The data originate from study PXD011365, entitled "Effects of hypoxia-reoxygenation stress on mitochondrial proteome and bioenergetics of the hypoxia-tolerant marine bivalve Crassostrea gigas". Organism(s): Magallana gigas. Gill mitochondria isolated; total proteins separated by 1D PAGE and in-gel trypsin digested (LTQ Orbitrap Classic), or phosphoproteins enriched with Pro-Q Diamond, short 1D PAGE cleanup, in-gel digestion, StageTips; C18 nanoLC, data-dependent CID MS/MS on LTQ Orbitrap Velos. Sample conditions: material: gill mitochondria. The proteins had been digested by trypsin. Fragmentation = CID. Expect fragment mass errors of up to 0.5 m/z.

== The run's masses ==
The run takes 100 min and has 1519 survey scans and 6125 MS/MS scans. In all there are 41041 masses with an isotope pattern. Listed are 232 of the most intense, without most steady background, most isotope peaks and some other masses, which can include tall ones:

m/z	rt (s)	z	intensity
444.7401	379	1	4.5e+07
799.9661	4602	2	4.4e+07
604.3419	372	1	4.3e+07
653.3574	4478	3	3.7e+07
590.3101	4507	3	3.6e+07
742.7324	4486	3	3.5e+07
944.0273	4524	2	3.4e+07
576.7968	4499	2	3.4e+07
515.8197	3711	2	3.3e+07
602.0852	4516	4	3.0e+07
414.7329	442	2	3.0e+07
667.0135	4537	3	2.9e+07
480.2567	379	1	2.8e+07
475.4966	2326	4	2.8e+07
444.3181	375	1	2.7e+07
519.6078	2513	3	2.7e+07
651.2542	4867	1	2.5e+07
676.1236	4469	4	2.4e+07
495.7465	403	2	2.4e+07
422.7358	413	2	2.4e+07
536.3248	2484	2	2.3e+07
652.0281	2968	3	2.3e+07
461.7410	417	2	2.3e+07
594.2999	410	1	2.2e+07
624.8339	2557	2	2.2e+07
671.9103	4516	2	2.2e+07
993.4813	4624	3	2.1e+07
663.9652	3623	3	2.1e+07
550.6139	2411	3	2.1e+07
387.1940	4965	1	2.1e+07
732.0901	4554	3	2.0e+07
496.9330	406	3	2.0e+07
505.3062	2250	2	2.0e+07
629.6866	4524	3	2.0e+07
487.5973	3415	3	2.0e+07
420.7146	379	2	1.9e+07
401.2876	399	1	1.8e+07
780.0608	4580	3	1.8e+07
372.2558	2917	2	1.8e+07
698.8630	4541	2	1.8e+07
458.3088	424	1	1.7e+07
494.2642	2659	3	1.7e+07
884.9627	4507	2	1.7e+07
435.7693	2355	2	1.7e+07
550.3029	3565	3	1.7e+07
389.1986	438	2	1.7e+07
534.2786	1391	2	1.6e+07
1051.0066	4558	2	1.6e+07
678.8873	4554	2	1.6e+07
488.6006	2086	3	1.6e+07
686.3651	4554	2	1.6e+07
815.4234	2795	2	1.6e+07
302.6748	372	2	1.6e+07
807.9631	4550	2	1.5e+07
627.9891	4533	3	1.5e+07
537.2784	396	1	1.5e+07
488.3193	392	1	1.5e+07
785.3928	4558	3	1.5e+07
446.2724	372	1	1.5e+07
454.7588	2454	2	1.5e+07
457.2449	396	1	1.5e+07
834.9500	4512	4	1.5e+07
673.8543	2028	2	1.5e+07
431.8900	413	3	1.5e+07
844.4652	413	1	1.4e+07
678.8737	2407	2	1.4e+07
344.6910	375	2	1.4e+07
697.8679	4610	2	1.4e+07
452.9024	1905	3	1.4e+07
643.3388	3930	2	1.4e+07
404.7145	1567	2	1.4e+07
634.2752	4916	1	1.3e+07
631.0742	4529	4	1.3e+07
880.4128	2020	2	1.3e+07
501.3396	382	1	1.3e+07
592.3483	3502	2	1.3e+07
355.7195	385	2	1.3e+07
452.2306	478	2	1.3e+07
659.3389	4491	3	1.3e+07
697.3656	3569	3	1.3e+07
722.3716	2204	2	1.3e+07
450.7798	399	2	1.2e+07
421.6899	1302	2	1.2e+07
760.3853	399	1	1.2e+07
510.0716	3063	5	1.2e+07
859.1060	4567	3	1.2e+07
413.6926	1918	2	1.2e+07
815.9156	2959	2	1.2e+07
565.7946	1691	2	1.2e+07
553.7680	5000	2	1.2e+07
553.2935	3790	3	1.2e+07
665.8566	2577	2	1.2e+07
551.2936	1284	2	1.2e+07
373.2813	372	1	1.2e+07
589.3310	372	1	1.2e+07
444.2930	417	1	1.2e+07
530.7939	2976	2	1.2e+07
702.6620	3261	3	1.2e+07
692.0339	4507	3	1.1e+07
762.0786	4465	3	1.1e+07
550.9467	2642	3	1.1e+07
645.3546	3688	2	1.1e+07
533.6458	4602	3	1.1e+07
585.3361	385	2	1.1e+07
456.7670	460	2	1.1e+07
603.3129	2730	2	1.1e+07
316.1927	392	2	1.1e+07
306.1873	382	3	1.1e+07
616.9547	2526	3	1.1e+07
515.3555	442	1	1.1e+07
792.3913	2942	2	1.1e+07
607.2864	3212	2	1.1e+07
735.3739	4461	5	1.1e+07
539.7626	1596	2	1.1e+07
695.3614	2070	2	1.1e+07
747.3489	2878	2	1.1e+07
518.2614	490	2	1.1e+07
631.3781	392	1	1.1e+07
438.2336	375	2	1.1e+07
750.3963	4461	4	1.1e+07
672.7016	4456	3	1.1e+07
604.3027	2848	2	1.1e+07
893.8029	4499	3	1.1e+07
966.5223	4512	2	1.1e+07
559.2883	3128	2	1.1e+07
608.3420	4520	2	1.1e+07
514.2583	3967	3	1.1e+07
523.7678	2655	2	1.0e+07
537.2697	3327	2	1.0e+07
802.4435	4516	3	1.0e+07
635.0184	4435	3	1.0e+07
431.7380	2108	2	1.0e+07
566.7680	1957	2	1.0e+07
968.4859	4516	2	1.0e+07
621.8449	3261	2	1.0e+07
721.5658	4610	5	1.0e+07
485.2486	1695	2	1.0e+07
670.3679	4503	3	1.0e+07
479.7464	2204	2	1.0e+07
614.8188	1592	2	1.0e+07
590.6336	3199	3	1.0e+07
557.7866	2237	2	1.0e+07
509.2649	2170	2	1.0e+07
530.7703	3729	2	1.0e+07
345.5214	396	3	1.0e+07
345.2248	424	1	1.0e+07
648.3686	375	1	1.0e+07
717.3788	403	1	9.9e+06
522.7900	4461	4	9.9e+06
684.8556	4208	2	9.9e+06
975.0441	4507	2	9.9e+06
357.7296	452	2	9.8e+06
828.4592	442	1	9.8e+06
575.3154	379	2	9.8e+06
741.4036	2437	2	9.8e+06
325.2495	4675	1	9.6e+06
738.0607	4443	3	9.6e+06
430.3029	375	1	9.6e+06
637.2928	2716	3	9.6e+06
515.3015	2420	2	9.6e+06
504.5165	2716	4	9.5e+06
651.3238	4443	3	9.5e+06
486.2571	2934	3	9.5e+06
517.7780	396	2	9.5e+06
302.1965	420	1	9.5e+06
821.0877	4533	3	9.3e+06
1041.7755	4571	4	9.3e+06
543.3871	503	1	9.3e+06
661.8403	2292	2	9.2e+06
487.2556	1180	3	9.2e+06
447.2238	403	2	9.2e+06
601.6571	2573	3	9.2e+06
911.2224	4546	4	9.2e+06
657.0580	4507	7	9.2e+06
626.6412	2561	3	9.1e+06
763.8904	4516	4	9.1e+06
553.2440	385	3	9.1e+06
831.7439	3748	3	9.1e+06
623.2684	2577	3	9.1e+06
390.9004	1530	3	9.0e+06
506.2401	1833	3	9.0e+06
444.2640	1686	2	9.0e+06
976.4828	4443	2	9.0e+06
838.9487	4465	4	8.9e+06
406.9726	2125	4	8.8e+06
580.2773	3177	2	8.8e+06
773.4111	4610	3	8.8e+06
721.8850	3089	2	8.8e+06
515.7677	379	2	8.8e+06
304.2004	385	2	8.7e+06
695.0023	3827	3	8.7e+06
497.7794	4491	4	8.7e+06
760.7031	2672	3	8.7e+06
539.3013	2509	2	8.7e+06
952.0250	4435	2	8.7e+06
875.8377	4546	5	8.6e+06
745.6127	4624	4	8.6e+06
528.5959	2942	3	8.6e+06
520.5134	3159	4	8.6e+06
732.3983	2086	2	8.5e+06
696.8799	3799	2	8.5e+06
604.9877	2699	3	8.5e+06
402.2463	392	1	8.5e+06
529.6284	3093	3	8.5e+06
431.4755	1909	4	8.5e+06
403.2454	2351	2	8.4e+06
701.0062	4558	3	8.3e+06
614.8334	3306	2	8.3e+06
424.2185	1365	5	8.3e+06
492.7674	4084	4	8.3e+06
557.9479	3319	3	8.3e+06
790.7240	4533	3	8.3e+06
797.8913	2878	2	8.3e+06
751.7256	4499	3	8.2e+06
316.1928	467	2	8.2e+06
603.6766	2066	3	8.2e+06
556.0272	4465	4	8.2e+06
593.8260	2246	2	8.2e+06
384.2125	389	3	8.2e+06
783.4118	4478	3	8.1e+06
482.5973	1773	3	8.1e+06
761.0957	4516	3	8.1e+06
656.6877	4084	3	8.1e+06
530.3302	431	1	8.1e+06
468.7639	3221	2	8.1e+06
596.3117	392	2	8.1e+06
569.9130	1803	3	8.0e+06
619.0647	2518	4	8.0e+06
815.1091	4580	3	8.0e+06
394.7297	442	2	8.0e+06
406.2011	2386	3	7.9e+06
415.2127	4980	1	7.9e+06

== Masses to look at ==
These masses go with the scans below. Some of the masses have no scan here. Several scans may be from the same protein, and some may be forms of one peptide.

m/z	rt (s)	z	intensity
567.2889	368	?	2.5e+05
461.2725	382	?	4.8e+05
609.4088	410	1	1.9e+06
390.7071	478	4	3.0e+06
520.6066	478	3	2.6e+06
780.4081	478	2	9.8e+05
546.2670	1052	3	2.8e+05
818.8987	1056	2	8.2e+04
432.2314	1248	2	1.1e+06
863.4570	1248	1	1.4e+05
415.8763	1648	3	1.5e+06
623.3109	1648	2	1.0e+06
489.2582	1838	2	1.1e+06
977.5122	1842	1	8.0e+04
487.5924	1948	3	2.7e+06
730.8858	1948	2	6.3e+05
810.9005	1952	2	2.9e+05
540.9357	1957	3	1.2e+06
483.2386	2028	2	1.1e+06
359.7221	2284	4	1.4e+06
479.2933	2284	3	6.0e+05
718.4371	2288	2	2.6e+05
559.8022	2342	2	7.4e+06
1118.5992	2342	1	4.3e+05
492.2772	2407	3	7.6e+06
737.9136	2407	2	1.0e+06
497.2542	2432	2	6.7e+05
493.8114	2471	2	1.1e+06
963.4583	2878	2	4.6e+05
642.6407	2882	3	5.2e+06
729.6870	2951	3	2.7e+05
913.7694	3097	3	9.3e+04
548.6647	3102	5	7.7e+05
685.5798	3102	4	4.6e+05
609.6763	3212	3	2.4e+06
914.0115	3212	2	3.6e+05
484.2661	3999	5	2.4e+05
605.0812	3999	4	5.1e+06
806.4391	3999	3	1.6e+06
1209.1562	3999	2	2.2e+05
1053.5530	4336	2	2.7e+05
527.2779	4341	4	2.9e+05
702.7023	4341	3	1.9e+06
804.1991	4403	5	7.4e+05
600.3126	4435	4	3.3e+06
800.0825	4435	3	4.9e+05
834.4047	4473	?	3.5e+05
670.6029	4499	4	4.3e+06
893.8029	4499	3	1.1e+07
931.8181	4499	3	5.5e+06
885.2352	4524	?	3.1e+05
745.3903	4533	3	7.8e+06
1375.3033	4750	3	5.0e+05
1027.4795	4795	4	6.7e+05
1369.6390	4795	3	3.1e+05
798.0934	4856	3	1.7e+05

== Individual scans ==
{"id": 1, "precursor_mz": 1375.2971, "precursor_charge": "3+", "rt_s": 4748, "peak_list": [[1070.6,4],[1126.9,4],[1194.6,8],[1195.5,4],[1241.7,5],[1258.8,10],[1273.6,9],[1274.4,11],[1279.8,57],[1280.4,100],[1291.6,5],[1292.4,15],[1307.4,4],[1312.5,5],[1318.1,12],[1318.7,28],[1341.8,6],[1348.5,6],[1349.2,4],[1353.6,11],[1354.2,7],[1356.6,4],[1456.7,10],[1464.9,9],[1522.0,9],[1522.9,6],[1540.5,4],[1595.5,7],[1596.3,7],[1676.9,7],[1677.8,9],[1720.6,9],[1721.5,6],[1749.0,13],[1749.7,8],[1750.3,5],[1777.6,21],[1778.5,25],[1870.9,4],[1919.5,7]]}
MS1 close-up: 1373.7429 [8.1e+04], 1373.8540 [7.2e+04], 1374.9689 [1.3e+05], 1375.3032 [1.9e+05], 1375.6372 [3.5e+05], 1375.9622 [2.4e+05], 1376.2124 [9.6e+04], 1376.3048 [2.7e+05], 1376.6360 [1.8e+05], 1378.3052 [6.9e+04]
Proposed peptide: VADPWGGSYM[+15.9949]MESLTNDIYDEALKLINEVEEMGGMAK at M+1
Match probability: 45%
Alternatives: VADPWGGSYMM[+15.9949]ESLTNDIYDEALKLINEVEEMGGMAK at M+1 (prob. 40%)
From: methylmalonyl-CoA mutase (CGI_10009501, K1QE55, Magallana gigas)
Fragment matches (best match): 1318.7 y35(3+), 1777.6 y32(2+), 1292.4 y23(2+), 1749.0 y31(2+), 1720.6 y30(2+), 1522.0 y27(2+) or b27(2+), 1194.6 y11, 1919.5 y34(2+), 1126.9 y20(2+), 1070.6 y19(2+), 1540.5 b14, 1195.5 y11 isotope

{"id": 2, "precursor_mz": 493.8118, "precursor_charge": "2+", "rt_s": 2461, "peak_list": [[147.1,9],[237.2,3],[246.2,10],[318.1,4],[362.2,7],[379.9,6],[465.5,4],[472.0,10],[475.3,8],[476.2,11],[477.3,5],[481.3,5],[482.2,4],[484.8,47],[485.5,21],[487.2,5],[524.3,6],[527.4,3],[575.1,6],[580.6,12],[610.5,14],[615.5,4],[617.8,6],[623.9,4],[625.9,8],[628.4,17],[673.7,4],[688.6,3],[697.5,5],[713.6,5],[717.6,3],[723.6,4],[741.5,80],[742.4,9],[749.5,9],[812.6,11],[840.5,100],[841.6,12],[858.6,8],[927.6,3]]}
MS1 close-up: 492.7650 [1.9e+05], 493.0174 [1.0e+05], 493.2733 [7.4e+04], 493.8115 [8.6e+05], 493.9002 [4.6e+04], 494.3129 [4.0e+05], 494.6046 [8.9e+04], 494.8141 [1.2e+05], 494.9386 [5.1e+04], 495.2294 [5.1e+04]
Proposed peptide: RLWATLVK
Match probability: 99%
From: methylmalonyl-CoA mutase (CGI_10009501, K1QE55, Magallana gigas)
Fragment matches: 840.5 b7, 741.5 b6, 484.8 precursor-18(2+), 628.4 b5, 610.5 b5-18, 841.6 b7 isotope, 812.6 y7-18 or a7, 246.2 y2, 147.1 y1, 742.4 b6 isotope, 713.6 a6, 723.6 b6-18, 527.4 b4

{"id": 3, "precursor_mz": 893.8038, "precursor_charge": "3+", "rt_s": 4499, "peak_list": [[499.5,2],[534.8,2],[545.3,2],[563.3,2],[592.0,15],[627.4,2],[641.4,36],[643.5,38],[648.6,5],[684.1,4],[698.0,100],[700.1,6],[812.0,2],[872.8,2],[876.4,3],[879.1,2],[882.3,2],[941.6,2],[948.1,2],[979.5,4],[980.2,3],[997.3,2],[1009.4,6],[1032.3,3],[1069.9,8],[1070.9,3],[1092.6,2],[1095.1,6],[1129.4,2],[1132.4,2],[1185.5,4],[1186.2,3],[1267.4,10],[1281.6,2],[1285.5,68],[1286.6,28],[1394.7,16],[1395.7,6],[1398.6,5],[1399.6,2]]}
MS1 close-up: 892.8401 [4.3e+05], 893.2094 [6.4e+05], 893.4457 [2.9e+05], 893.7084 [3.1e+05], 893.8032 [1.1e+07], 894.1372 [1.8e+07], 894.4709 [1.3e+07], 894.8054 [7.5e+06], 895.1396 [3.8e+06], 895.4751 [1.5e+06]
Proposed peptide: M[+15.9949]GRPDILVVAGGVIPPQDYDFLYK
Match probability: 85%
From: methylmalonyl-CoA mutase (CGI_10009501, K1QE55, Magallana gigas)
Fragment matches: 698.0 b14(2+), 1285.5 y10, 643.5 y10(2+), 641.4 b13(2+), 1286.6 y10 isotope, 1394.7 b14, 592.0 b12(2+), 1267.4 b23(2+) or y10-18, 1395.7 b14 isotope, 700.1 y11(2+), 1398.6 y11, 979.5 b9-18, 1185.5 b22(2+), 1281.6 b13, 563.3 b11(2+), 1399.6 y11 isotope

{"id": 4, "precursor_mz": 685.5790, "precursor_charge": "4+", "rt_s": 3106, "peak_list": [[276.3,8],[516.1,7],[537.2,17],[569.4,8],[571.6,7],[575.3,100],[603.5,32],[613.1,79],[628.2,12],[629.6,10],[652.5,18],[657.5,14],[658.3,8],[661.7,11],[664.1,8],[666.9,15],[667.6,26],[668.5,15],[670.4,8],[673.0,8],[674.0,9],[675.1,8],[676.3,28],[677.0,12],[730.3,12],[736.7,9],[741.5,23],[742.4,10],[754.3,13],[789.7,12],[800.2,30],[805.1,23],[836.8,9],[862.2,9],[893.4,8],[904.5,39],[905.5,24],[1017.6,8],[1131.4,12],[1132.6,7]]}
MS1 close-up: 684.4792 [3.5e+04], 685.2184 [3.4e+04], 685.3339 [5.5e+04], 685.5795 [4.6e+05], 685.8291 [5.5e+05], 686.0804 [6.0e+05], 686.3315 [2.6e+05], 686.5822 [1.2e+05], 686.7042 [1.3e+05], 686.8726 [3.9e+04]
Proposed peptide: DVQHYGGTENRDVHNLYGFYVQK
Match probability: 99%
From: Neutral alpha-glucosidase AB (CGI_10028648, K1RB91, Magallana gigas)
Fragment matches: 575.3 b15(3+), 613.1 b16(3+), 904.5 y7, 905.5 y7 isotope, 741.5 y6, 805.1 b14(2+), 537.2 y4, 754.3 y19(3+), 628.2 y15(3+), 789.7 b20(3+), 1131.4 y9, 629.6 b11(2+), 742.4 y6 isotope, 736.7 b13(2+), 862.2 b15(2+), 1017.6 y8, 1132.6 y9 isotope

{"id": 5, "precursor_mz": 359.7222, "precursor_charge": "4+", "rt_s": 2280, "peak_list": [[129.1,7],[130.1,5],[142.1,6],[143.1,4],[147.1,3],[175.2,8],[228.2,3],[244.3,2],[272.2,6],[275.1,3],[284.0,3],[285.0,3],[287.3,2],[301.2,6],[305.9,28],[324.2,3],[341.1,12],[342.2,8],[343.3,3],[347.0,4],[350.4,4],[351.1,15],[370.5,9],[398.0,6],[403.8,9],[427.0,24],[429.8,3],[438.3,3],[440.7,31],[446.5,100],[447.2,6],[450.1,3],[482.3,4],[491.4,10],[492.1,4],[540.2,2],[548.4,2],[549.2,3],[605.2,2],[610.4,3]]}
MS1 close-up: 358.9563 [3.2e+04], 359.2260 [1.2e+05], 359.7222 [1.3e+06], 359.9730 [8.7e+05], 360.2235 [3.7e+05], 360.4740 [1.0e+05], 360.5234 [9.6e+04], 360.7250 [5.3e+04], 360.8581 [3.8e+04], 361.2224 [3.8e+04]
Proposed peptide: VKINELEPLKPR
Match probability: 99%
From: Neutral alpha-glucosidase AB (CGI_10028648, K1RB91, Magallana gigas)
Fragment matches: 446.5 y11(3+), 305.9 y5(2+), 427.0 y7(2+), 341.1 b3, 491.4 y8(2+), 403.8 y10(3+), 370.5 y6(2+), 175.2 y1, 272.2 y2, 610.4 y5, 548.4 y9(2+)

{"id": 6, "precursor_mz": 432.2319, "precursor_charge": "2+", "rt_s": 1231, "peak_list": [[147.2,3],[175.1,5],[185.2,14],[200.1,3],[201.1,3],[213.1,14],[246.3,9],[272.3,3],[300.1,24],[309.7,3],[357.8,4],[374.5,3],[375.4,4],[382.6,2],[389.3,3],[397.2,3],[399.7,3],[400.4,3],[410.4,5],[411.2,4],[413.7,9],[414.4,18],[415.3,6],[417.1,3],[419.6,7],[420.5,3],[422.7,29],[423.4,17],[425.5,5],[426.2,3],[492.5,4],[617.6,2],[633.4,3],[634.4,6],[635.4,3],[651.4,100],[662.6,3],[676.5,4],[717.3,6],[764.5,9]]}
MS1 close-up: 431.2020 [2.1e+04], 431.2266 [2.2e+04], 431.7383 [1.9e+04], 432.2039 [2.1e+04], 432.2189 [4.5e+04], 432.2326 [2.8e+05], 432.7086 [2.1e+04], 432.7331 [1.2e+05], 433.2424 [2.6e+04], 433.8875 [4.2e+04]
Proposed peptide: VIDM[+15.9949]LEK
Match probability: 90%
From: methylmalonyl-CoA mutase (CGI_10009501, K1QE55, Magallana gigas)
Fragment matches: 651.4 y5, 300.1 a3, 213.1 b2, 185.2 a2, 764.5 y6, 634.4 y5-17, 717.3 b6, 633.4 y5-18, 147.2 y1, 635.4 y5-17 isotope, 389.3 y3

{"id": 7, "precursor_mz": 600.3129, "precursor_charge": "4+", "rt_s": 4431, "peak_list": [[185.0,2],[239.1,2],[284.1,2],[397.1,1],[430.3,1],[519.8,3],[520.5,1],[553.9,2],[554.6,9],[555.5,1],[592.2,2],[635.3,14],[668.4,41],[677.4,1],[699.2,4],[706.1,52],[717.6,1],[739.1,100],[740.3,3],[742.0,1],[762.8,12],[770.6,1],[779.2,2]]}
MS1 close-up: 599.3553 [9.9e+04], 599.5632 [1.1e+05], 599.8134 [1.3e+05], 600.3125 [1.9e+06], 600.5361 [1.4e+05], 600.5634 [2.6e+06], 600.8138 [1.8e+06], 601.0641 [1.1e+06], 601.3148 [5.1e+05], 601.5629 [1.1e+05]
Proposed peptide: LAVLVEDFDRPFHPDEMVLR
Match probability: 99%
From: Dynamin-type G domain-containing protein (A0A8W8K731, Magallana gigas)
Fragment matches: 739.1 y18(3+), 706.1 y17(3+), 668.4 y16(3+), 635.3 y15(3+), 762.8 y19(3+), 699.2 y11(2+), 740.3 b7, 592.2 y14(3+), 185.0 b2, 284.1 b3

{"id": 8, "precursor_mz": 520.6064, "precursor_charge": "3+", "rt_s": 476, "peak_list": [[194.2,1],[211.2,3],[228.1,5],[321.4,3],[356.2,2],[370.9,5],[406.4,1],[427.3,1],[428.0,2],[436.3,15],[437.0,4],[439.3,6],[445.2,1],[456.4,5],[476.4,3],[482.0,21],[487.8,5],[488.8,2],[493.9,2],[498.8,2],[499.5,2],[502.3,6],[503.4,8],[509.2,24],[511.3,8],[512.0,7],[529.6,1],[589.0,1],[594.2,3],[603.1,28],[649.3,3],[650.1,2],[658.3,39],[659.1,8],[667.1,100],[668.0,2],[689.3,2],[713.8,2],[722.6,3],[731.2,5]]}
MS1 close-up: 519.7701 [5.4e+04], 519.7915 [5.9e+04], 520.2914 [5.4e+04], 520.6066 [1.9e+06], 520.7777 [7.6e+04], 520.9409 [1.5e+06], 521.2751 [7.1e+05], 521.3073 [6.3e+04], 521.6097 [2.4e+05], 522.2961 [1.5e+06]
Proposed peptide: VQQFADTEGRRPR
Match probability: 99%
From: methylmalonyl-CoA mutase (CGI_10009501, K1QE55, Magallana gigas)
Fragment matches: 667.1 y11(2+), 658.3 y11-18(2+) or y11-17(2+), 603.1 y10(2+), 482.0 y12-17(3+) or y12-18(3+), 436.3 y7(2+), 503.4 b4, 228.1 b2, 211.2 b2-17, 493.9 y8(2+), 689.3 b6

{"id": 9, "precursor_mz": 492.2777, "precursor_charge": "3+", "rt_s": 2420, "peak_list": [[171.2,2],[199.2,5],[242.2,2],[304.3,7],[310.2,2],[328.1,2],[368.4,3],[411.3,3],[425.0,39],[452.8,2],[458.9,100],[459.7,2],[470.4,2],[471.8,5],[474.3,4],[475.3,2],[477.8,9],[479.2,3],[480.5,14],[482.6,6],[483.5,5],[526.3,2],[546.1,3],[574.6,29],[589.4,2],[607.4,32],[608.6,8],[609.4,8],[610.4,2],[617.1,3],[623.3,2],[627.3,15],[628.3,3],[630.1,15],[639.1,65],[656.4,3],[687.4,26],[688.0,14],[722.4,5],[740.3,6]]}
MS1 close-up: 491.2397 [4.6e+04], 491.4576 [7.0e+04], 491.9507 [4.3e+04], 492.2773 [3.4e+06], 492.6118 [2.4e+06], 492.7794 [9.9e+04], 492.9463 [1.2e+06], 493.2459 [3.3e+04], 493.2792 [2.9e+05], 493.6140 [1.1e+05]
Proposed peptide: TPEGIEIKPVYTK
Match probability: 99%
From: methylmalonyl-CoA mutase (CGI_10009501, K1QE55, Magallana gigas)
Fragment matches: 458.9 y12(3+), 639.1 y11(2+), 425.0 y7(2+), 607.4 y5, 574.6 y10(2+), 687.4 y12(2+), 627.3 b6, 630.1 y11-18(2+), 480.5 y8-18(2+), 608.6 y5 isotope, 740.3 b7, 199.2 b2, 722.4 b7-18, 628.3 b6 isotope, 368.4 y6(2+), 411.3 y3, 546.1 y9(2+), 328.1 b3, 310.2 b3-18, 589.4 y5-18, 171.2 a2

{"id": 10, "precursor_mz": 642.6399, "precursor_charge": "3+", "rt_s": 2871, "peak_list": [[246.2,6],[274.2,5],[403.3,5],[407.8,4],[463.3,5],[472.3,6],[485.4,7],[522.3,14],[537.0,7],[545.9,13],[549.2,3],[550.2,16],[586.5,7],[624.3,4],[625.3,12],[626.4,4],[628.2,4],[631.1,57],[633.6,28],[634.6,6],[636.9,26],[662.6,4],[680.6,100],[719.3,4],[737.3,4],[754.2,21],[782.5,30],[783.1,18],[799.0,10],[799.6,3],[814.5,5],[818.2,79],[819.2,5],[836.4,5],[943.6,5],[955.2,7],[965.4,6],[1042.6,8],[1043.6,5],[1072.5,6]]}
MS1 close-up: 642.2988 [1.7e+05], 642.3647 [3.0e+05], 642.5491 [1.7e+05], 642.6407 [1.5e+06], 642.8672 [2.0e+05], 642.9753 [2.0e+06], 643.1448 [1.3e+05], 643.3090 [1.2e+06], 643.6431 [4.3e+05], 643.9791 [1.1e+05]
Proposed peptide: QYAGFSTVEESNKFYR
Match probability: 99%
From: methylmalonyl-CoA mutase (CGI_10009501, K1QE55, Magallana gigas)
Fragment matches: 680.6 y11(2+), 818.2 y14(2+), 782.5 y13(2+), 754.2 y12(2+), 550.2 b5-17, 522.3 y13(3+), 545.9 y14(3+), 537.0 y8(2+), 485.4 y3, 586.5 y9(2+), 1072.5 y8, 472.3 y7(2+), 814.5 y6, 836.4 b8-18, 274.2 b2-18, 943.6 y7, 403.3 b4-17, 407.8 y6(2+)

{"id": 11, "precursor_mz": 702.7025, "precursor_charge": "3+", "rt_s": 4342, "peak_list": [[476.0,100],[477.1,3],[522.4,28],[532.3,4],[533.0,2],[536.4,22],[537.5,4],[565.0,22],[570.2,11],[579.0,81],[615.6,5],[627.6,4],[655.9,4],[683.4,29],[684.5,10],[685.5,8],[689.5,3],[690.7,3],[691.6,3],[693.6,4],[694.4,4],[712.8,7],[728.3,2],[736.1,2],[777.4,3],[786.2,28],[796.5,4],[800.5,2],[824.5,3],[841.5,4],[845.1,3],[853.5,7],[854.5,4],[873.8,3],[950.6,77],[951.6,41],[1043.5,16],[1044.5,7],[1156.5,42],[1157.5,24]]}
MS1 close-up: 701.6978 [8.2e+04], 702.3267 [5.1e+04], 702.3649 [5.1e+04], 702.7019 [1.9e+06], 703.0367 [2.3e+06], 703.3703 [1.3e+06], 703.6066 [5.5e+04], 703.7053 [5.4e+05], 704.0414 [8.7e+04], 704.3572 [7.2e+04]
Proposed peptide: TDVKDIQNEIPGLFPYTR
Match probability: 90%
From: methylmalonyl-CoA mutase (CGI_10009501, K1QE55, Magallana gigas)
Fragment matches: 476.0 y8(2+), 579.0 b10(2+), 950.6 y8, 1156.5 b10, 951.6 y8 isotope, 683.4 y5, 786.2 b14(2+), 522.4 b9(2+), 1157.5 b10 isotope, 536.4 y4, 1043.5 b9, 684.5 y5 isotope, 1044.5 b9 isotope, 853.5 y7, 627.6 b11(2+), 655.9 b12(2+), 854.5 y7 isotope, 537.5 y4 isotope, 796.5 y6, 532.3 y9(2+), 800.5 b7

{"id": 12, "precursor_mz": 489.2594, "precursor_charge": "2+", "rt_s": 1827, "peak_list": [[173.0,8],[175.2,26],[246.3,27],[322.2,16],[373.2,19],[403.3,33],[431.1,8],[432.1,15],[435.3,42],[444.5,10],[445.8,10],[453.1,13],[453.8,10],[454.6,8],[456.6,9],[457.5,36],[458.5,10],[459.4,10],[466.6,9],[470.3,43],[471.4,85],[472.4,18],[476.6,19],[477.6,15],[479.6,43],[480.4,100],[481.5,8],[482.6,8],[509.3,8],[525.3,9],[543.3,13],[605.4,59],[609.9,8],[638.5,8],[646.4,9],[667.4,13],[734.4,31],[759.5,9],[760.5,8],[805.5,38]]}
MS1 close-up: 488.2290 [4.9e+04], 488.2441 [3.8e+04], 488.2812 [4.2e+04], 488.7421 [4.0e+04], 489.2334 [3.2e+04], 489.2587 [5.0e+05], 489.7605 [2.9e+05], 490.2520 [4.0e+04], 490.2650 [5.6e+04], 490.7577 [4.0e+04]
Proposed peptide: ATAEGILM[+15.9949]R
Match probability: 99%
From: Neutral alpha-glucosidase AB (CGI_10028648, K1RB91, Magallana gigas)
Fragment matches: 480.4 precursor-18(2+), 605.4 y5, 435.3 y3, 805.5 y7, 403.3 y7(2+), 734.4 y6, 175.2 y1, 373.2 b4, 322.2 y2, 543.3 b6, 453.8 y8(2+), 525.3 b6-18, 173.0 b2, 638.5 b7-18

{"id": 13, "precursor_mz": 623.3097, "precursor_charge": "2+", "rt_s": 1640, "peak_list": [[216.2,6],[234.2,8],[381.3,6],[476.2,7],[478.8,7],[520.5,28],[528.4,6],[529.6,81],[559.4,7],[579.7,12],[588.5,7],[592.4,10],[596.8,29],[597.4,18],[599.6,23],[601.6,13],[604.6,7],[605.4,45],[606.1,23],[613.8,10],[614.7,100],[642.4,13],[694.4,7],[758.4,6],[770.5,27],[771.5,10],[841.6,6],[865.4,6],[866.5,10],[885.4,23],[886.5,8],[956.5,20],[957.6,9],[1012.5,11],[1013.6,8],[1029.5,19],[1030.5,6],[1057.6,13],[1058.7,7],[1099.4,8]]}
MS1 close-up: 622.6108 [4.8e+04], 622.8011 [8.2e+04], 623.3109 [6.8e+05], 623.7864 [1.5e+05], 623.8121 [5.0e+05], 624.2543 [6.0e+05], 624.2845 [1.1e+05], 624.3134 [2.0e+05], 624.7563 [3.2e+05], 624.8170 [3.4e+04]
Proposed peptide: STTADKNFFSK
Match probability: 99%
From: Neutral alpha-glucosidase AB (CGI_10028648, K1RB91, Magallana gigas)
Fragment matches: 614.7 precursor-18(2+), 529.6 y9(2+), 520.5 y9-18(2+), 770.5 y6, 885.4 y7, 956.5 y8, 1057.6 y9, 642.4 y5, 579.7 y10(2+), 1012.5 b9, 771.5 y6 isotope, 957.6 y8 isotope, 1099.4 b10, 886.5 y7 isotope, 234.2 y2, 1013.6 b9 isotope, 478.8 y8(2+), 476.2 b5, 1058.7 y9 isotope, 528.4 y4, 865.4 b8, 216.2 y2-18, 381.3 y3

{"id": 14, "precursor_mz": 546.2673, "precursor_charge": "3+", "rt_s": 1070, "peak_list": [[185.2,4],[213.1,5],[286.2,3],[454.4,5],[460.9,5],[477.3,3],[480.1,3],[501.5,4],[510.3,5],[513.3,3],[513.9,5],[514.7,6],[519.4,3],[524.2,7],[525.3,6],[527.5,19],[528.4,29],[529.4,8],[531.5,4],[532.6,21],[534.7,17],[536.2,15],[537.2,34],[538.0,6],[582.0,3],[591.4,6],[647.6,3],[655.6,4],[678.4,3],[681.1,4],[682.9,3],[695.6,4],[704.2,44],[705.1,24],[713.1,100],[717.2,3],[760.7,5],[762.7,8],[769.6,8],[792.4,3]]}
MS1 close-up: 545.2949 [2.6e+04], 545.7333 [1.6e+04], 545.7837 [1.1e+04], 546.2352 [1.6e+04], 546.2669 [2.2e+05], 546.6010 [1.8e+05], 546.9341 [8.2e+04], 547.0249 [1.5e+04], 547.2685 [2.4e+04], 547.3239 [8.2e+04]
Proposed peptide: VIDM[+15.9949]LEKNSNDNTK
Match probability: 99%
From: methylmalonyl-CoA mutase (CGI_10009501, K1QE55, Magallana gigas)
Fragment matches: 713.1 y12(2+), 704.2 y12-18(2+) or y12-17(2+), 769.6 y13(2+), 591.4 y5, 460.9 y8(2+), 213.1 b2, 185.2 a2, 678.4 y6, 717.2 b6, 477.3 y4, 792.4 y7, 582.0 y10(2+)

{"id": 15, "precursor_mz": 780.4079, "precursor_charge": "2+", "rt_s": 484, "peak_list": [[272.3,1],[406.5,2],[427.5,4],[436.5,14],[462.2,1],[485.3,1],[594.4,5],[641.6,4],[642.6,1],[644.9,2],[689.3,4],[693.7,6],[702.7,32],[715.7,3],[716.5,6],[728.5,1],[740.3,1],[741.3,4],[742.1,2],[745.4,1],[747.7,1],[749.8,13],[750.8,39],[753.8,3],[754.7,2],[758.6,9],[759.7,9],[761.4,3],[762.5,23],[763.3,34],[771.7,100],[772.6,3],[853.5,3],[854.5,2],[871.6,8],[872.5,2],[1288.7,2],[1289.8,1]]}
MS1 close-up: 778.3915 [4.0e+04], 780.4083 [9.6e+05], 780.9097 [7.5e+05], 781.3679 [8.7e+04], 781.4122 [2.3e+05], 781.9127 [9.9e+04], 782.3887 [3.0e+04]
Proposed peptide: VQQFADTEGRRPR
Match probability: 90%
From: methylmalonyl-CoA mutase (CGI_10009501, K1QE55, Magallana gigas)
Fragment matches: 771.7 precursor-18(2+), 762.5 a7, 436.5 y7(2+), 871.6 y7, 641.6 y5, 689.3 b6, 853.5 y7-18, 872.5 y7 isotope, 1288.7 b11, 272.3 y2, 485.3 b4-18, 642.6 y5 isotope, 1289.8 b11 isotope

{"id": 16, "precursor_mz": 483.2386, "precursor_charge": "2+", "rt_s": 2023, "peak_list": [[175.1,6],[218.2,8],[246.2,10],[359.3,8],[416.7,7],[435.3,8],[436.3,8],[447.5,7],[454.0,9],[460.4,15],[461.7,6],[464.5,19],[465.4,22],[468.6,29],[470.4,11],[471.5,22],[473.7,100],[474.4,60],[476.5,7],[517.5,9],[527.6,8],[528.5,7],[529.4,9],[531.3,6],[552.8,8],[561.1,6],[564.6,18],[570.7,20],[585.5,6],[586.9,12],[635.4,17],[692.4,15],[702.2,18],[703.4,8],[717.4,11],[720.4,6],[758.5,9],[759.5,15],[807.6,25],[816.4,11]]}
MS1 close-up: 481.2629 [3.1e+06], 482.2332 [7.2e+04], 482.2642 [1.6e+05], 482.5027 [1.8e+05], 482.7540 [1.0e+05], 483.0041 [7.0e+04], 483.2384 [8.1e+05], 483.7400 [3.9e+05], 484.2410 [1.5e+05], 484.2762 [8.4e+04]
Proposed peptide: ASDGFEIAR
Match probability: 99%
From: L-ascorbate oxidase (A0A8W8HTZ5, Magallana gigas)
Fragment matches: 474.4 precursor-18(2+), 807.6 y7, 702.2 b7-18, 635.4 y5, 692.4 y6, 460.4 b5-18, 470.4 y4-18, 246.2 y2 or a3, 359.3 y3, 175.1 y1, 720.4 b7

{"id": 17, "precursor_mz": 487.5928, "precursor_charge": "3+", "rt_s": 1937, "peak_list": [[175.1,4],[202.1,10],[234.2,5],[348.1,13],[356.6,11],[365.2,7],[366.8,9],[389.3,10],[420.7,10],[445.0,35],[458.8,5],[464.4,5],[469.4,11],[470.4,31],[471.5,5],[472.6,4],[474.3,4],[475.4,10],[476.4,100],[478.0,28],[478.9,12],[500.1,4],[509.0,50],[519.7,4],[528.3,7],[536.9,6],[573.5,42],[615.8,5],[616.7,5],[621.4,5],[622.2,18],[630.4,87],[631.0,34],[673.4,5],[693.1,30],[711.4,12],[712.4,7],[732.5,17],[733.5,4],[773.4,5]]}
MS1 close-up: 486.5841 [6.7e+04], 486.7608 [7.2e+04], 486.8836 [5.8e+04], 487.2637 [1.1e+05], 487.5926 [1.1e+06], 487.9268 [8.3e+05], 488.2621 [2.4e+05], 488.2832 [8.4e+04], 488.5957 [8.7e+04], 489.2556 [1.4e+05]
Proposed peptide: SNNEQRPFVLTR
Match probability: 99%
From: Neutral alpha-glucosidase AB (CGI_10028648, K1RB91, Magallana gigas)
Fragment matches: 630.4 y10(2+), 509.0 y8(2+), 573.5 y9(2+), 445.0 y7(2+), 732.5 y6, 711.4 b6-18, 356.6 b6-18(2+) or b6-17(2+), 202.1 b2, 389.3 y3, 420.7 y10(3+), 366.8 y6(2+), 712.4 b6-18 isotope, 365.2 b6(2+), 536.9 b9(2+), 621.4 y10-18(2+), 458.8 y11(3+), 733.5 y6 isotope, 175.1 y1

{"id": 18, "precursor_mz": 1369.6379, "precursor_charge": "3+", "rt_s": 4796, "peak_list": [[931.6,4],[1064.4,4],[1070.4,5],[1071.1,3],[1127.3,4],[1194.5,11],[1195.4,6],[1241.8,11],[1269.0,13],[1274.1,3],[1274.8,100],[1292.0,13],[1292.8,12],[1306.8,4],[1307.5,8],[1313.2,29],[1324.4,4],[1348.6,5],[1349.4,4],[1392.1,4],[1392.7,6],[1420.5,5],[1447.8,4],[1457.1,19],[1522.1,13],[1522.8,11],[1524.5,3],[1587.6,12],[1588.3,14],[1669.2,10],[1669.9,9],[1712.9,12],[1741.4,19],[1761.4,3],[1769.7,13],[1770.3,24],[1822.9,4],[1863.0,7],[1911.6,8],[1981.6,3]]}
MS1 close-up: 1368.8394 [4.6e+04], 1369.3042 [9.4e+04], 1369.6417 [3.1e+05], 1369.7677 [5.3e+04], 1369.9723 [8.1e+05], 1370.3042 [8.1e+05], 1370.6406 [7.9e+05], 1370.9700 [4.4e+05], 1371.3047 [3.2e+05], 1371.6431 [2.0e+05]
Proposed peptide: VADPWGGSYMMESLTNDIYDEALKLINEVEEMGGMAK
Match probability: 99%
From: methylmalonyl-CoA mutase (CGI_10009501, K1QE55, Magallana gigas)
Fragment matches: 1274.8 y34(3+), 1313.2 y35(3+), 1770.3 y32(2+), 1741.4 y31(2+), 1457.1 b26(2+) or y26(2+), 1522.1 y27(2+), 1292.0 y23(2+), 1587.6 y28(2+), 1712.9 y30(2+), 1241.8 y22(2+), 1194.5 y11, 1669.2 y29(2+), 1911.6 y34(2+), 1307.5 y12, 1863.0 y33(2+), 1348.6 y24(2+), 1070.4 y19(2+), 1420.5 y13, 1324.4 b12, 1447.8 y26-18(2+), 1822.9 b32(2+), 1127.3 y20(2+), 931.6 y17(2+), 1064.4 b10, 1524.5 b14

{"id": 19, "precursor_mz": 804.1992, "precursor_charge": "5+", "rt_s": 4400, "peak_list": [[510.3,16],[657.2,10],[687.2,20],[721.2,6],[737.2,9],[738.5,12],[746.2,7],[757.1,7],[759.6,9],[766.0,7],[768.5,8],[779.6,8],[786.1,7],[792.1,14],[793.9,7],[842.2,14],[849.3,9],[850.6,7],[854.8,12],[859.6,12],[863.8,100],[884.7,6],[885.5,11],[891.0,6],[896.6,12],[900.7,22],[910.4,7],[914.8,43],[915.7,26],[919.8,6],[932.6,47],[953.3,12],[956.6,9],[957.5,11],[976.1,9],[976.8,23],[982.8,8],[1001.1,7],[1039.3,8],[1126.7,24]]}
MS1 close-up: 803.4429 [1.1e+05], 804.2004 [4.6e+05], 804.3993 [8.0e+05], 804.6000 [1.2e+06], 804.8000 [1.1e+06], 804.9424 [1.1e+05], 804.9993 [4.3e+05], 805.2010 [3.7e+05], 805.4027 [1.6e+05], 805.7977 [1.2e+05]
Proposed peptide: QYAGFSTVEESNKFYRDNIAAGQQGLSVAFDLPTHR
Match probability: 90%
From: methylmalonyl-CoA mutase (CGI_10009501, K1QE55, Magallana gigas)
Fragment matches: 510.3 y4, 859.6 y23(3+), 738.5 y6, 885.5 y7, 956.6 y8, 884.7 y17(2+)

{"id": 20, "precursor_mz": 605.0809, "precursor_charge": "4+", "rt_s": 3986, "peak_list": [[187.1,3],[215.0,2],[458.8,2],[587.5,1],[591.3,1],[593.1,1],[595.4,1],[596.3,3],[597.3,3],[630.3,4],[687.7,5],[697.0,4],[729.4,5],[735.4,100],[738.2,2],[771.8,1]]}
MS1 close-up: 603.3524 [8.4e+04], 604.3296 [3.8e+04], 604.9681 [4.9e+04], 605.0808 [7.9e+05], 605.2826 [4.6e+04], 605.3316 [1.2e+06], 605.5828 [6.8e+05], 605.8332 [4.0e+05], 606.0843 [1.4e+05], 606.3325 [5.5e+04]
Proposed peptide: DVDSLVWKTPEGIEIKPVYTK
Match probability: 90%
From: methylmalonyl-CoA mutase (CGI_10009501, K1QE55, Magallana gigas)
Fragment matches: 735.4 y6, 687.7 y12(2+), 697.0 y18(3+), 187.1 a2, 215.0 b2, 738.2 y13(2+), 458.8 y12(3+)

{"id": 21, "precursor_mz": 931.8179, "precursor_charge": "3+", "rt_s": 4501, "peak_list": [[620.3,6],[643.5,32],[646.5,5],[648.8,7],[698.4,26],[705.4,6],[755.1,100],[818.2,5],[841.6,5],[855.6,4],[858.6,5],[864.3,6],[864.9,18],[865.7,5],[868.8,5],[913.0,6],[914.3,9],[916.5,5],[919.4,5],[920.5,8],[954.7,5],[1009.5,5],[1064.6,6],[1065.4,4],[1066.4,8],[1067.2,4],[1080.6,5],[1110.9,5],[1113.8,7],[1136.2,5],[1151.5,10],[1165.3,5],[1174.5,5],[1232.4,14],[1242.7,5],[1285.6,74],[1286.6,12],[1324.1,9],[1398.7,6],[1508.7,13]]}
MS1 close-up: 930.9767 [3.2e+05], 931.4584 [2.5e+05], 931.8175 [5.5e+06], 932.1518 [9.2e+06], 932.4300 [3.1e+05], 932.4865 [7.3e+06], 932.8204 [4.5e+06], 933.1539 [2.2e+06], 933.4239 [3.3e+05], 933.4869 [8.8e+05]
Relative to scan 3, the neutral mass is about 114.04 Da heavier. The two peak together, so the shorter may have broken off the longer in the ion source. Recurring here: scan 3's y10, y10(2+) and y11. Shifted by that mass, divided by the ion's charge: scan 3's b11(2+) to 620.3 (b12(2+) here), b12(2+) to 648.8 (b13(2+) here), b13(2+) to 698.4 (b14(2+) here), b14 to 1508.7 (b15 here), b14(2+) to 755.1 (b15(2+) here).
Proposed peptide: NM[+15.9949]GRPDILVVAGGVIPPQDYDFLYK
Match probability: 90%
From: methylmalonyl-CoA mutase (CGI_10009501, K1QE55, Magallana gigas)
Fragment matches: 755.1 b15(2+), 1285.6 y10, 643.5 y10(2+), 698.4 b14(2+), 1508.7 b15, 1286.6 y10 isotope, 1151.5 y21-17(2+) or y21-18(2+), 1324.1 b24(2+), 648.8 b13(2+), 620.3 b12(2+), 1398.7 y11, 1242.7 b23(2+)

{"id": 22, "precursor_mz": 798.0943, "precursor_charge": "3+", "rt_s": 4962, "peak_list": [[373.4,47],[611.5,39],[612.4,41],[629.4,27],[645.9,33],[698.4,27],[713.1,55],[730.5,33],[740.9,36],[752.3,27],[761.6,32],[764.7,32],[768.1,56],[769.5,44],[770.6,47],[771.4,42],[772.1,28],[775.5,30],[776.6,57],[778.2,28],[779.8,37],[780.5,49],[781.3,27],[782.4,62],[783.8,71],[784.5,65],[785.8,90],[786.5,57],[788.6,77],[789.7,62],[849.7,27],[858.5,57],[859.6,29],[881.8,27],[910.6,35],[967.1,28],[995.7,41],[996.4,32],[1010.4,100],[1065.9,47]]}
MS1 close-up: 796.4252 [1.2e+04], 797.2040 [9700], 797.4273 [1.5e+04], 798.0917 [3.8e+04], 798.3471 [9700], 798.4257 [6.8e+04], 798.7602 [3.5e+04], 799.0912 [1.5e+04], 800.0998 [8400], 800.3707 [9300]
Proposed peptide: VIATGFADLGFDVDIGPLFATPR
Match probability: 60%
From: methylmalonyl-CoA mutase (CGI_10009501, K1QE55, Magallana gigas), if the peptide is right
Fragment matches: 1010.4 b20(2+), 858.5 y8, 768.1 b15(2+), 373.4 y3, 775.5 b8, 859.6 y8 isotope, 967.1 y18-18(2+)

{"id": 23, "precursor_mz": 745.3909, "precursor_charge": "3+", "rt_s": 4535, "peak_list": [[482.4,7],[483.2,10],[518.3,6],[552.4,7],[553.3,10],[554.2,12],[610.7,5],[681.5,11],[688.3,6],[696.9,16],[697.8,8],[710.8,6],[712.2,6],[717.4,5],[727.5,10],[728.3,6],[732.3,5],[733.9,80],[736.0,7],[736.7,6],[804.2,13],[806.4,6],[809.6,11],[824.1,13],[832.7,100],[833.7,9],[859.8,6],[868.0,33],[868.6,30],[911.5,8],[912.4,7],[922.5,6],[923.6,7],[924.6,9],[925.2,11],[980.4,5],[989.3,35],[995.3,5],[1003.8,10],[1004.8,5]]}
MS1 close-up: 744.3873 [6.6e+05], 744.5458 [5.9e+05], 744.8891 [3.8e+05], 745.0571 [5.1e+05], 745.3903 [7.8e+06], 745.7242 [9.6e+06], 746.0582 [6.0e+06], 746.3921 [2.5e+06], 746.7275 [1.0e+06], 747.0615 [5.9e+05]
Proposed peptide: QEELAGTIQNDILKEFMVR
Match probability: 99%
From: methylmalonyl-CoA mutase (CGI_10009501, K1QE55, Magallana gigas)
Fragment matches: 832.7 y14(2+), 989.3 y17(2+), 868.0 y15(2+), 696.9 y11(2+), 804.2 y13(2+), 554.2 b5-17, 809.6 y6, 681.5 y5, 553.3 b5-18, 483.2 b4-17, 924.6 y16(2+), 552.4 y4, 482.4 b4-18, 922.5 y7

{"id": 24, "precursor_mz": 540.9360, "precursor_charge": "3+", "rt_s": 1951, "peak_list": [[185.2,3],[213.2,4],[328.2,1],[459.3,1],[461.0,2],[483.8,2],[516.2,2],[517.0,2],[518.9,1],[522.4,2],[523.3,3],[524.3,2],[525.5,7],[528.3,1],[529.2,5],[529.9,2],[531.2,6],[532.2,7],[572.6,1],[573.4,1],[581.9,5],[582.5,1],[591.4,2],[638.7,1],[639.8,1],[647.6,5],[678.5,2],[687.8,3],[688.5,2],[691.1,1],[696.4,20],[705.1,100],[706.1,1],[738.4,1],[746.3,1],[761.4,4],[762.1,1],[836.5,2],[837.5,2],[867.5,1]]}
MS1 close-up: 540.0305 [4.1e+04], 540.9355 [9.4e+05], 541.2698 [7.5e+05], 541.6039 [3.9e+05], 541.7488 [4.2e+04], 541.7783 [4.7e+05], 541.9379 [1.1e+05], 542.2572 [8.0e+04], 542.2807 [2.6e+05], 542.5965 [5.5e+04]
Compared with scan 14, this peptide measures about 15.99 Da lighter. The peaks in common include scan 14's b2 and y10(2+). Shifted by that mass, divided by the ion's charge: that scan's y12(2+) to 705.1, y13(2+) to 761.4.
Proposed peptide: VIDMLEKNSNDNTK
Match probability: 99%
From: methylmalonyl-CoA mutase (CGI_10009501, K1QE55, Magallana gigas)
Fragment matches: 705.1 y12(2+), 525.5 y9(2+), 647.6 y11(2+), 581.9 y10(2+), 213.2 b2, 761.4 y13(2+), 185.2 a2

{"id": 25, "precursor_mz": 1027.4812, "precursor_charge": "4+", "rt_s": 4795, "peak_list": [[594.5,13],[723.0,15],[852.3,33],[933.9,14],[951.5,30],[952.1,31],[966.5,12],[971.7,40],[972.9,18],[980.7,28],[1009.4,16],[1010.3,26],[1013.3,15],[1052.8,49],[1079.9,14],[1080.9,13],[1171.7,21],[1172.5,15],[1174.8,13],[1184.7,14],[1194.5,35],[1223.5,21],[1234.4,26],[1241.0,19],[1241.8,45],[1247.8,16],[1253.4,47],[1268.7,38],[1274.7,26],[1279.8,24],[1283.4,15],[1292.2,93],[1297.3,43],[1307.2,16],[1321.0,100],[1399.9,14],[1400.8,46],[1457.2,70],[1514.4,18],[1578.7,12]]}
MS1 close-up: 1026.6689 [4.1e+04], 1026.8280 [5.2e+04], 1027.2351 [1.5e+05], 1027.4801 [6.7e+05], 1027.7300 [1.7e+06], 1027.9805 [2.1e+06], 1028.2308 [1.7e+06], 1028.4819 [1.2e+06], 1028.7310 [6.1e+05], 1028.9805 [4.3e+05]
The same neutral mass as scan 18, in a different charge state and at about the same time. Shared peaks include that scan's y11, y22(2+), y23(2+) and y34(3+).
Proposed peptide: VADPWGGSYMMESLTNDIYDEALKLINEVEEMGGMAK
Match probability: 90%
From: methylmalonyl-CoA mutase (CGI_10009501, K1QE55, Magallana gigas)
Fragment matches: 1292.2 y23(2+), 1457.2 b26(2+) or y26(2+), 1400.8 b25(2+), 1241.8 y22(2+), 971.7 y26(3+), 1194.5 y11, 852.3 y8, 951.5 y9, 1274.7 y34(3+), 1223.5 b22(2+), 1514.4 b27(2+), 1184.7 y21(2+), 594.5 y6, 1578.7 b28(2+) or y28-18(2+)

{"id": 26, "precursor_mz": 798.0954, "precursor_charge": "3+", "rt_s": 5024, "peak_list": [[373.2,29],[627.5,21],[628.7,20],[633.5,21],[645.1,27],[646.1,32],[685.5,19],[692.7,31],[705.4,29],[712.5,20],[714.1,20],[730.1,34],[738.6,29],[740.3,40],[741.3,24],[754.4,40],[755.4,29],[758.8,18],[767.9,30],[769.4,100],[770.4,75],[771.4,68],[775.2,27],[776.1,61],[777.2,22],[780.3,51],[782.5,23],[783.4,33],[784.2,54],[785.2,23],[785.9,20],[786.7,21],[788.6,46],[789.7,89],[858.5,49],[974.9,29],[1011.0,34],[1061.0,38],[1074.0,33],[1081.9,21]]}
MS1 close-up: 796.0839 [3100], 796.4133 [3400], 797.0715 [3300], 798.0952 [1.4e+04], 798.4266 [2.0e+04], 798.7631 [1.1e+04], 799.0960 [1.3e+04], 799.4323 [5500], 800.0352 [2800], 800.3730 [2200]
Proposed peptide: VIATGFADLGFDVDIGPLFATPR
Match probability: 60%
From: methylmalonyl-CoA mutase (CGI_10009501, K1QE55, Magallana gigas), if the peptide is right
Fragment matches: 858.5 y8, 1061.0 b21(2+), 1011.0 b20(2+), 767.9 b15(2+), 373.2 y3, 974.9 b19(2+), 645.1 b13-18(2+), 775.2 b8, 758.8 b15-18(2+)

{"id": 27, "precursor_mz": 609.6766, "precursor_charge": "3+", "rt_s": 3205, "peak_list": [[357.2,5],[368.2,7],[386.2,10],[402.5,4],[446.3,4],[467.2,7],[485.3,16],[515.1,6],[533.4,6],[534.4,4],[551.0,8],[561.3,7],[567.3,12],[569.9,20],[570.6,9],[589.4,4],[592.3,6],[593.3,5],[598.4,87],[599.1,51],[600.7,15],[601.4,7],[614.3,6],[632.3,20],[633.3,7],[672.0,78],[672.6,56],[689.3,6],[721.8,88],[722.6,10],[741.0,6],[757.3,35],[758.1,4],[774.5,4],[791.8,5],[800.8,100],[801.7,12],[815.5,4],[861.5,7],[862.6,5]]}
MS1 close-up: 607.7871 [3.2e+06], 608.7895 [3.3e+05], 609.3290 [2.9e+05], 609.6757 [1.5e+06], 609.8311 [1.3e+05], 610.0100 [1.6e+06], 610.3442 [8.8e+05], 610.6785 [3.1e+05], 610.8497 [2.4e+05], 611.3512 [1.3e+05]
Proposed peptide: AGVSAVFGPGTRIPDAAIK
Match probability: 99%
From: methylmalonyl-CoA mutase (CGI_10009501, K1QE55, Magallana gigas)
Fragment matches: 800.8 y16(2+), 721.8 y14(2+), 598.4 y12(2+), 672.0 y13(2+), 757.3 y15(2+), 632.3 b7, 569.9 y11(2+), 485.3 b6, 567.3 y17(3+), 386.2 b5, 551.0 b12(2+), 467.2 b6-18, 368.2 b5-18, 633.3 b7 isotope, 689.3 b8

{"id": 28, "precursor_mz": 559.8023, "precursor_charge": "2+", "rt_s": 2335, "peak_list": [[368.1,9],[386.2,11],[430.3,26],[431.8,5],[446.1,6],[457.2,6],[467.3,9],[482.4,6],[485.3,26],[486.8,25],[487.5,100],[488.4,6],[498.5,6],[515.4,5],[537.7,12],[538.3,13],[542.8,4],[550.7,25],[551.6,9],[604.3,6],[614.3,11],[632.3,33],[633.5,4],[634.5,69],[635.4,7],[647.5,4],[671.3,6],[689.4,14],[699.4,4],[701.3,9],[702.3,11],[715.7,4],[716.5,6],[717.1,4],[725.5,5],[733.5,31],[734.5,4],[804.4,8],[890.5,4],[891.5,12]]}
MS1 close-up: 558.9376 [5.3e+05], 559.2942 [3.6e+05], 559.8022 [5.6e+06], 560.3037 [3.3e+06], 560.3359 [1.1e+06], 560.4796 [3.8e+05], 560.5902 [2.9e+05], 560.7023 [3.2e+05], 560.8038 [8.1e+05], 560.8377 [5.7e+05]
Relative to scan 27, this peptide measures about 708.42 Da lighter. Shared peaks include that scan's b5, b6, b7 and b8.
Proposed peptide: AGVSAVFGPGTR
Match probability: 99%
From: methylmalonyl-CoA mutase (CGI_10009501, K1QE55, Magallana gigas)
Fragment matches: 487.5 y5, 634.5 y6, 632.3 b7, 733.5 y7, 430.3 y4, 485.3 b6, 550.7 precursor-18(2+), 689.4 b8, 891.5 y9, 614.3 b7-18, 386.2 b5, 368.1 b5-18, 467.3 b6-18, 804.4 y8, 635.4 y6 isotope, 671.3 b8-18, 716.5 y7-17, 488.4 y5 isotope, 734.5 y7 isotope

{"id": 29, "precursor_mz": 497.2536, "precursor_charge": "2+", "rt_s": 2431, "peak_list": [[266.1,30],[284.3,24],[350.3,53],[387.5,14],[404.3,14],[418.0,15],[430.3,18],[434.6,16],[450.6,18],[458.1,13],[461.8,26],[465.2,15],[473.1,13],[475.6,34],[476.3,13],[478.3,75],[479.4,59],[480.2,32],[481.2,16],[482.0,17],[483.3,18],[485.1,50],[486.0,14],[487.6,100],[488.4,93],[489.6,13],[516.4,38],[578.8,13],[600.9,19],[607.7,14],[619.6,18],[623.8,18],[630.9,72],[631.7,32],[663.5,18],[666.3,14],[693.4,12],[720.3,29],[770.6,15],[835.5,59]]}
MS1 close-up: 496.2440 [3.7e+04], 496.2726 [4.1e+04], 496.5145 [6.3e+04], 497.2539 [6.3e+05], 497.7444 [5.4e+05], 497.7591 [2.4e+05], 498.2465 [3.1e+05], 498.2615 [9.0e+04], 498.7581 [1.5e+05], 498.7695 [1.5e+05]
Proposed peptide: ASDGFEIVR
Match probability: 99%
From: a variant or close relative of L-ascorbate oxidase (A0A8W8HTZ5, Magallana gigas)
Fragment matches: 488.4 precursor-18(2+), 478.3 b5, 835.5 y7, 516.4 y4, 720.3 b7 or y6, 461.8 y8(2+), 663.5 y5, 387.5 y3

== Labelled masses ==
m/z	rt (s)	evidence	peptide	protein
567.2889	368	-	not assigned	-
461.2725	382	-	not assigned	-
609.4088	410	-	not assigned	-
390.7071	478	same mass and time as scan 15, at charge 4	VQQFADTEGRRPR	methylmalonyl-CoA mutase (K1QE55)
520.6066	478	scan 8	VQQFADTEGRRPR	methylmalonyl-CoA mutase (K1QE55)
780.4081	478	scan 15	VQQFADTEGRRPR	methylmalonyl-CoA mutase (K1QE55)
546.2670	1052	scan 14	VIDM[+15.9949]LEKNSNDNTK	methylmalonyl-CoA mutase (K1QE55)
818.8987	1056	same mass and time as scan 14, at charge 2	VIDM[+15.9949]LEKNSNDNTK	methylmalonyl-CoA mutase (K1QE55)
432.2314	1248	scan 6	VIDM[+15.9949]LEK	methylmalonyl-CoA mutase (K1QE55)
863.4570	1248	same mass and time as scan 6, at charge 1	VIDM[+15.9949]LEK	methylmalonyl-CoA mutase (K1QE55)
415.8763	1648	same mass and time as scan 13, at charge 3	STTADKNFFSK	Neutral alpha-glucosidase AB (K1RB91)
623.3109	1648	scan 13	STTADKNFFSK	Neutral alpha-glucosidase AB (K1RB91)
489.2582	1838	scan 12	ATAEGILM[+15.9949]R	Neutral alpha-glucosidase AB (K1RB91)
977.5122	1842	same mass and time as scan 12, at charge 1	ATAEGILM[+15.9949]R	Neutral alpha-glucosidase AB (K1RB91)
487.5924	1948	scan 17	SNNEQRPFVLTR	Neutral alpha-glucosidase AB (K1RB91)
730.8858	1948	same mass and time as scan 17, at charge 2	SNNEQRPFVLTR	Neutral alpha-glucosidase AB (K1RB91)
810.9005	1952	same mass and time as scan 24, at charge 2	VIDMLEKNSNDNTK	methylmalonyl-CoA mutase (K1QE55)
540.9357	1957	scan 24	VIDMLEKNSNDNTK	methylmalonyl-CoA mutase (K1QE55)
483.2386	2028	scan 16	ASDGFEIAR	L-ascorbate oxidase (A0A8W8HTZ5)
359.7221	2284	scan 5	VKINELEPLKPR	Neutral alpha-glucosidase AB (K1RB91)
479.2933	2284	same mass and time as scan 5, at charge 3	VKINELEPLKPR	Neutral alpha-glucosidase AB (K1RB91)
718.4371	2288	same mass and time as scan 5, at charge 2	VKINELEPLKPR	Neutral alpha-glucosidase AB (K1RB91)
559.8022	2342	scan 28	AGVSAVFGPGTR	methylmalonyl-CoA mutase (K1QE55)
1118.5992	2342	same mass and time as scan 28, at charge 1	AGVSAVFGPGTR	methylmalonyl-CoA mutase (K1QE55)
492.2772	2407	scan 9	TPEGIEIKPVYTK	methylmalonyl-CoA mutase (K1QE55)
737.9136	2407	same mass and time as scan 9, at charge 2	TPEGIEIKPVYTK	methylmalonyl-CoA mutase (K1QE55)
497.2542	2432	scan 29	ASDGFEIVR	a variant or close relative of L-ascorbate oxidase (A0A8W8HTZ5)
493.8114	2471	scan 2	RLWATLVK	methylmalonyl-CoA mutase (K1QE55)
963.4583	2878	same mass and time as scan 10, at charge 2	QYAGFSTVEESNKFYR	methylmalonyl-CoA mutase (K1QE55)
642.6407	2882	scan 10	QYAGFSTVEESNKFYR	methylmalonyl-CoA mutase (K1QE55)
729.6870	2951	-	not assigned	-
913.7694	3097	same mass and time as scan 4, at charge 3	DVQHYGGTENRDVHNLYGFYVQK	Neutral alpha-glucosidase AB (K1RB91)
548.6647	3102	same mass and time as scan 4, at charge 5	DVQHYGGTENRDVHNLYGFYVQK	Neutral alpha-glucosidase AB (K1RB91)
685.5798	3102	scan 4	DVQHYGGTENRDVHNLYGFYVQK	Neutral alpha-glucosidase AB (K1RB91)
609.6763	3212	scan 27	AGVSAVFGPGTRIPDAAIK	methylmalonyl-CoA mutase (K1QE55)
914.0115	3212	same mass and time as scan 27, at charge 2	AGVSAVFGPGTRIPDAAIK	methylmalonyl-CoA mutase (K1QE55)
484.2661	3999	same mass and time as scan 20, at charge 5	DVDSLVWKTPEGIEIKPVYTK	methylmalonyl-CoA mutase (K1QE55)
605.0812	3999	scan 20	DVDSLVWKTPEGIEIKPVYTK	methylmalonyl-CoA mutase (K1QE55)
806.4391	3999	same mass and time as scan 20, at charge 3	DVDSLVWKTPEGIEIKPVYTK	methylmalonyl-CoA mutase (K1QE55)
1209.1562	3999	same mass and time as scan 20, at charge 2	DVDSLVWKTPEGIEIKPVYTK	methylmalonyl-CoA mutase (K1QE55)
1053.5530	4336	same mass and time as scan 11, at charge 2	TDVKDIQNEIPGLFPYTR	methylmalonyl-CoA mutase (K1QE55)
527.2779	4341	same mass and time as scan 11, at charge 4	TDVKDIQNEIPGLFPYTR	methylmalonyl-CoA mutase (K1QE55)
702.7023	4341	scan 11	TDVKDIQNEIPGLFPYTR	methylmalonyl-CoA mutase (K1QE55)
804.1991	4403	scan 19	QYAGFSTVEESNKFYRDNIAAGQQGLSVAFDLPTHR	methylmalonyl-CoA mutase (K1QE55)
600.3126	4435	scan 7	LAVLVEDFDRPFHPDEMVLR	Dynamin-type G domain-containing protein (A0A8W8K731)
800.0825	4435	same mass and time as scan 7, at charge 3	LAVLVEDFDRPFHPDEMVLR	Dynamin-type G domain-containing protein (A0A8W8K731)
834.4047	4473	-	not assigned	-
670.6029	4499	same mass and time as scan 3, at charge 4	M[+15.9949]GRPDILVVAGGVIPPQDYDFLYK	methylmalonyl-CoA mutase (K1QE55)
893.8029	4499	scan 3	M[+15.9949]GRPDILVVAGGVIPPQDYDFLYK	methylmalonyl-CoA mutase (K1QE55)
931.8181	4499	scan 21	NM[+15.9949]GRPDILVVAGGVIPPQDYDFLYK	methylmalonyl-CoA mutase (K1QE55)
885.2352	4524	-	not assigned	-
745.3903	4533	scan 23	QEELAGTIQNDILKEFMVR	methylmalonyl-CoA mutase (K1QE55)
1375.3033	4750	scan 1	VADPWGGSYM[+15.9949]MESLTNDIYDEALKLINEVEEMGGMAK at M+1 (site uncertain)	methylmalonyl-CoA mutase (K1QE55)
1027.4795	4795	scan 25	VADPWGGSYMMESLTNDIYDEALKLINEVEEMGGMAK	methylmalonyl-CoA mutase (K1QE55)
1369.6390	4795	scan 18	VADPWGGSYMMESLTNDIYDEALKLINEVEEMGGMAK	methylmalonyl-CoA mutase (K1QE55)
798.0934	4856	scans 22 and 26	VIATGFADLGFDVDIGPLFATPR (uncertain)	methylmalonyl-CoA mutase (K1QE55), if the peptide is right

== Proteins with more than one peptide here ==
- Scans 1, 2, 3, 6, 8, 9, 10, 11, 14, 15, 18, 19, 20, 21, 23, 24, 25, 27 and 28: 15 peptides of methylmalonyl-CoA mutase (CGI_10009501, K1QE55, Magallana gigas). These scans cover residues 42-80, 96-131, 197-215, 314-321, 408-444, 591-603 and 678-735 of its 741 residues. Scans 22 and 26 may belong here too.
- Scans 4, 5, 12, 13 and 17: 5 peptides of Neutral alpha-glucosidase AB (CGI_10028648, K1RB91, Magallana gigas). These scans cover residues 92-103, 318-328 and 550-593 of its 934 residues.
- Scans 16 and 29: 2 peptides of L-ascorbate oxidase (A0A8W8HTZ5, Magallana gigas) or of its close relatives.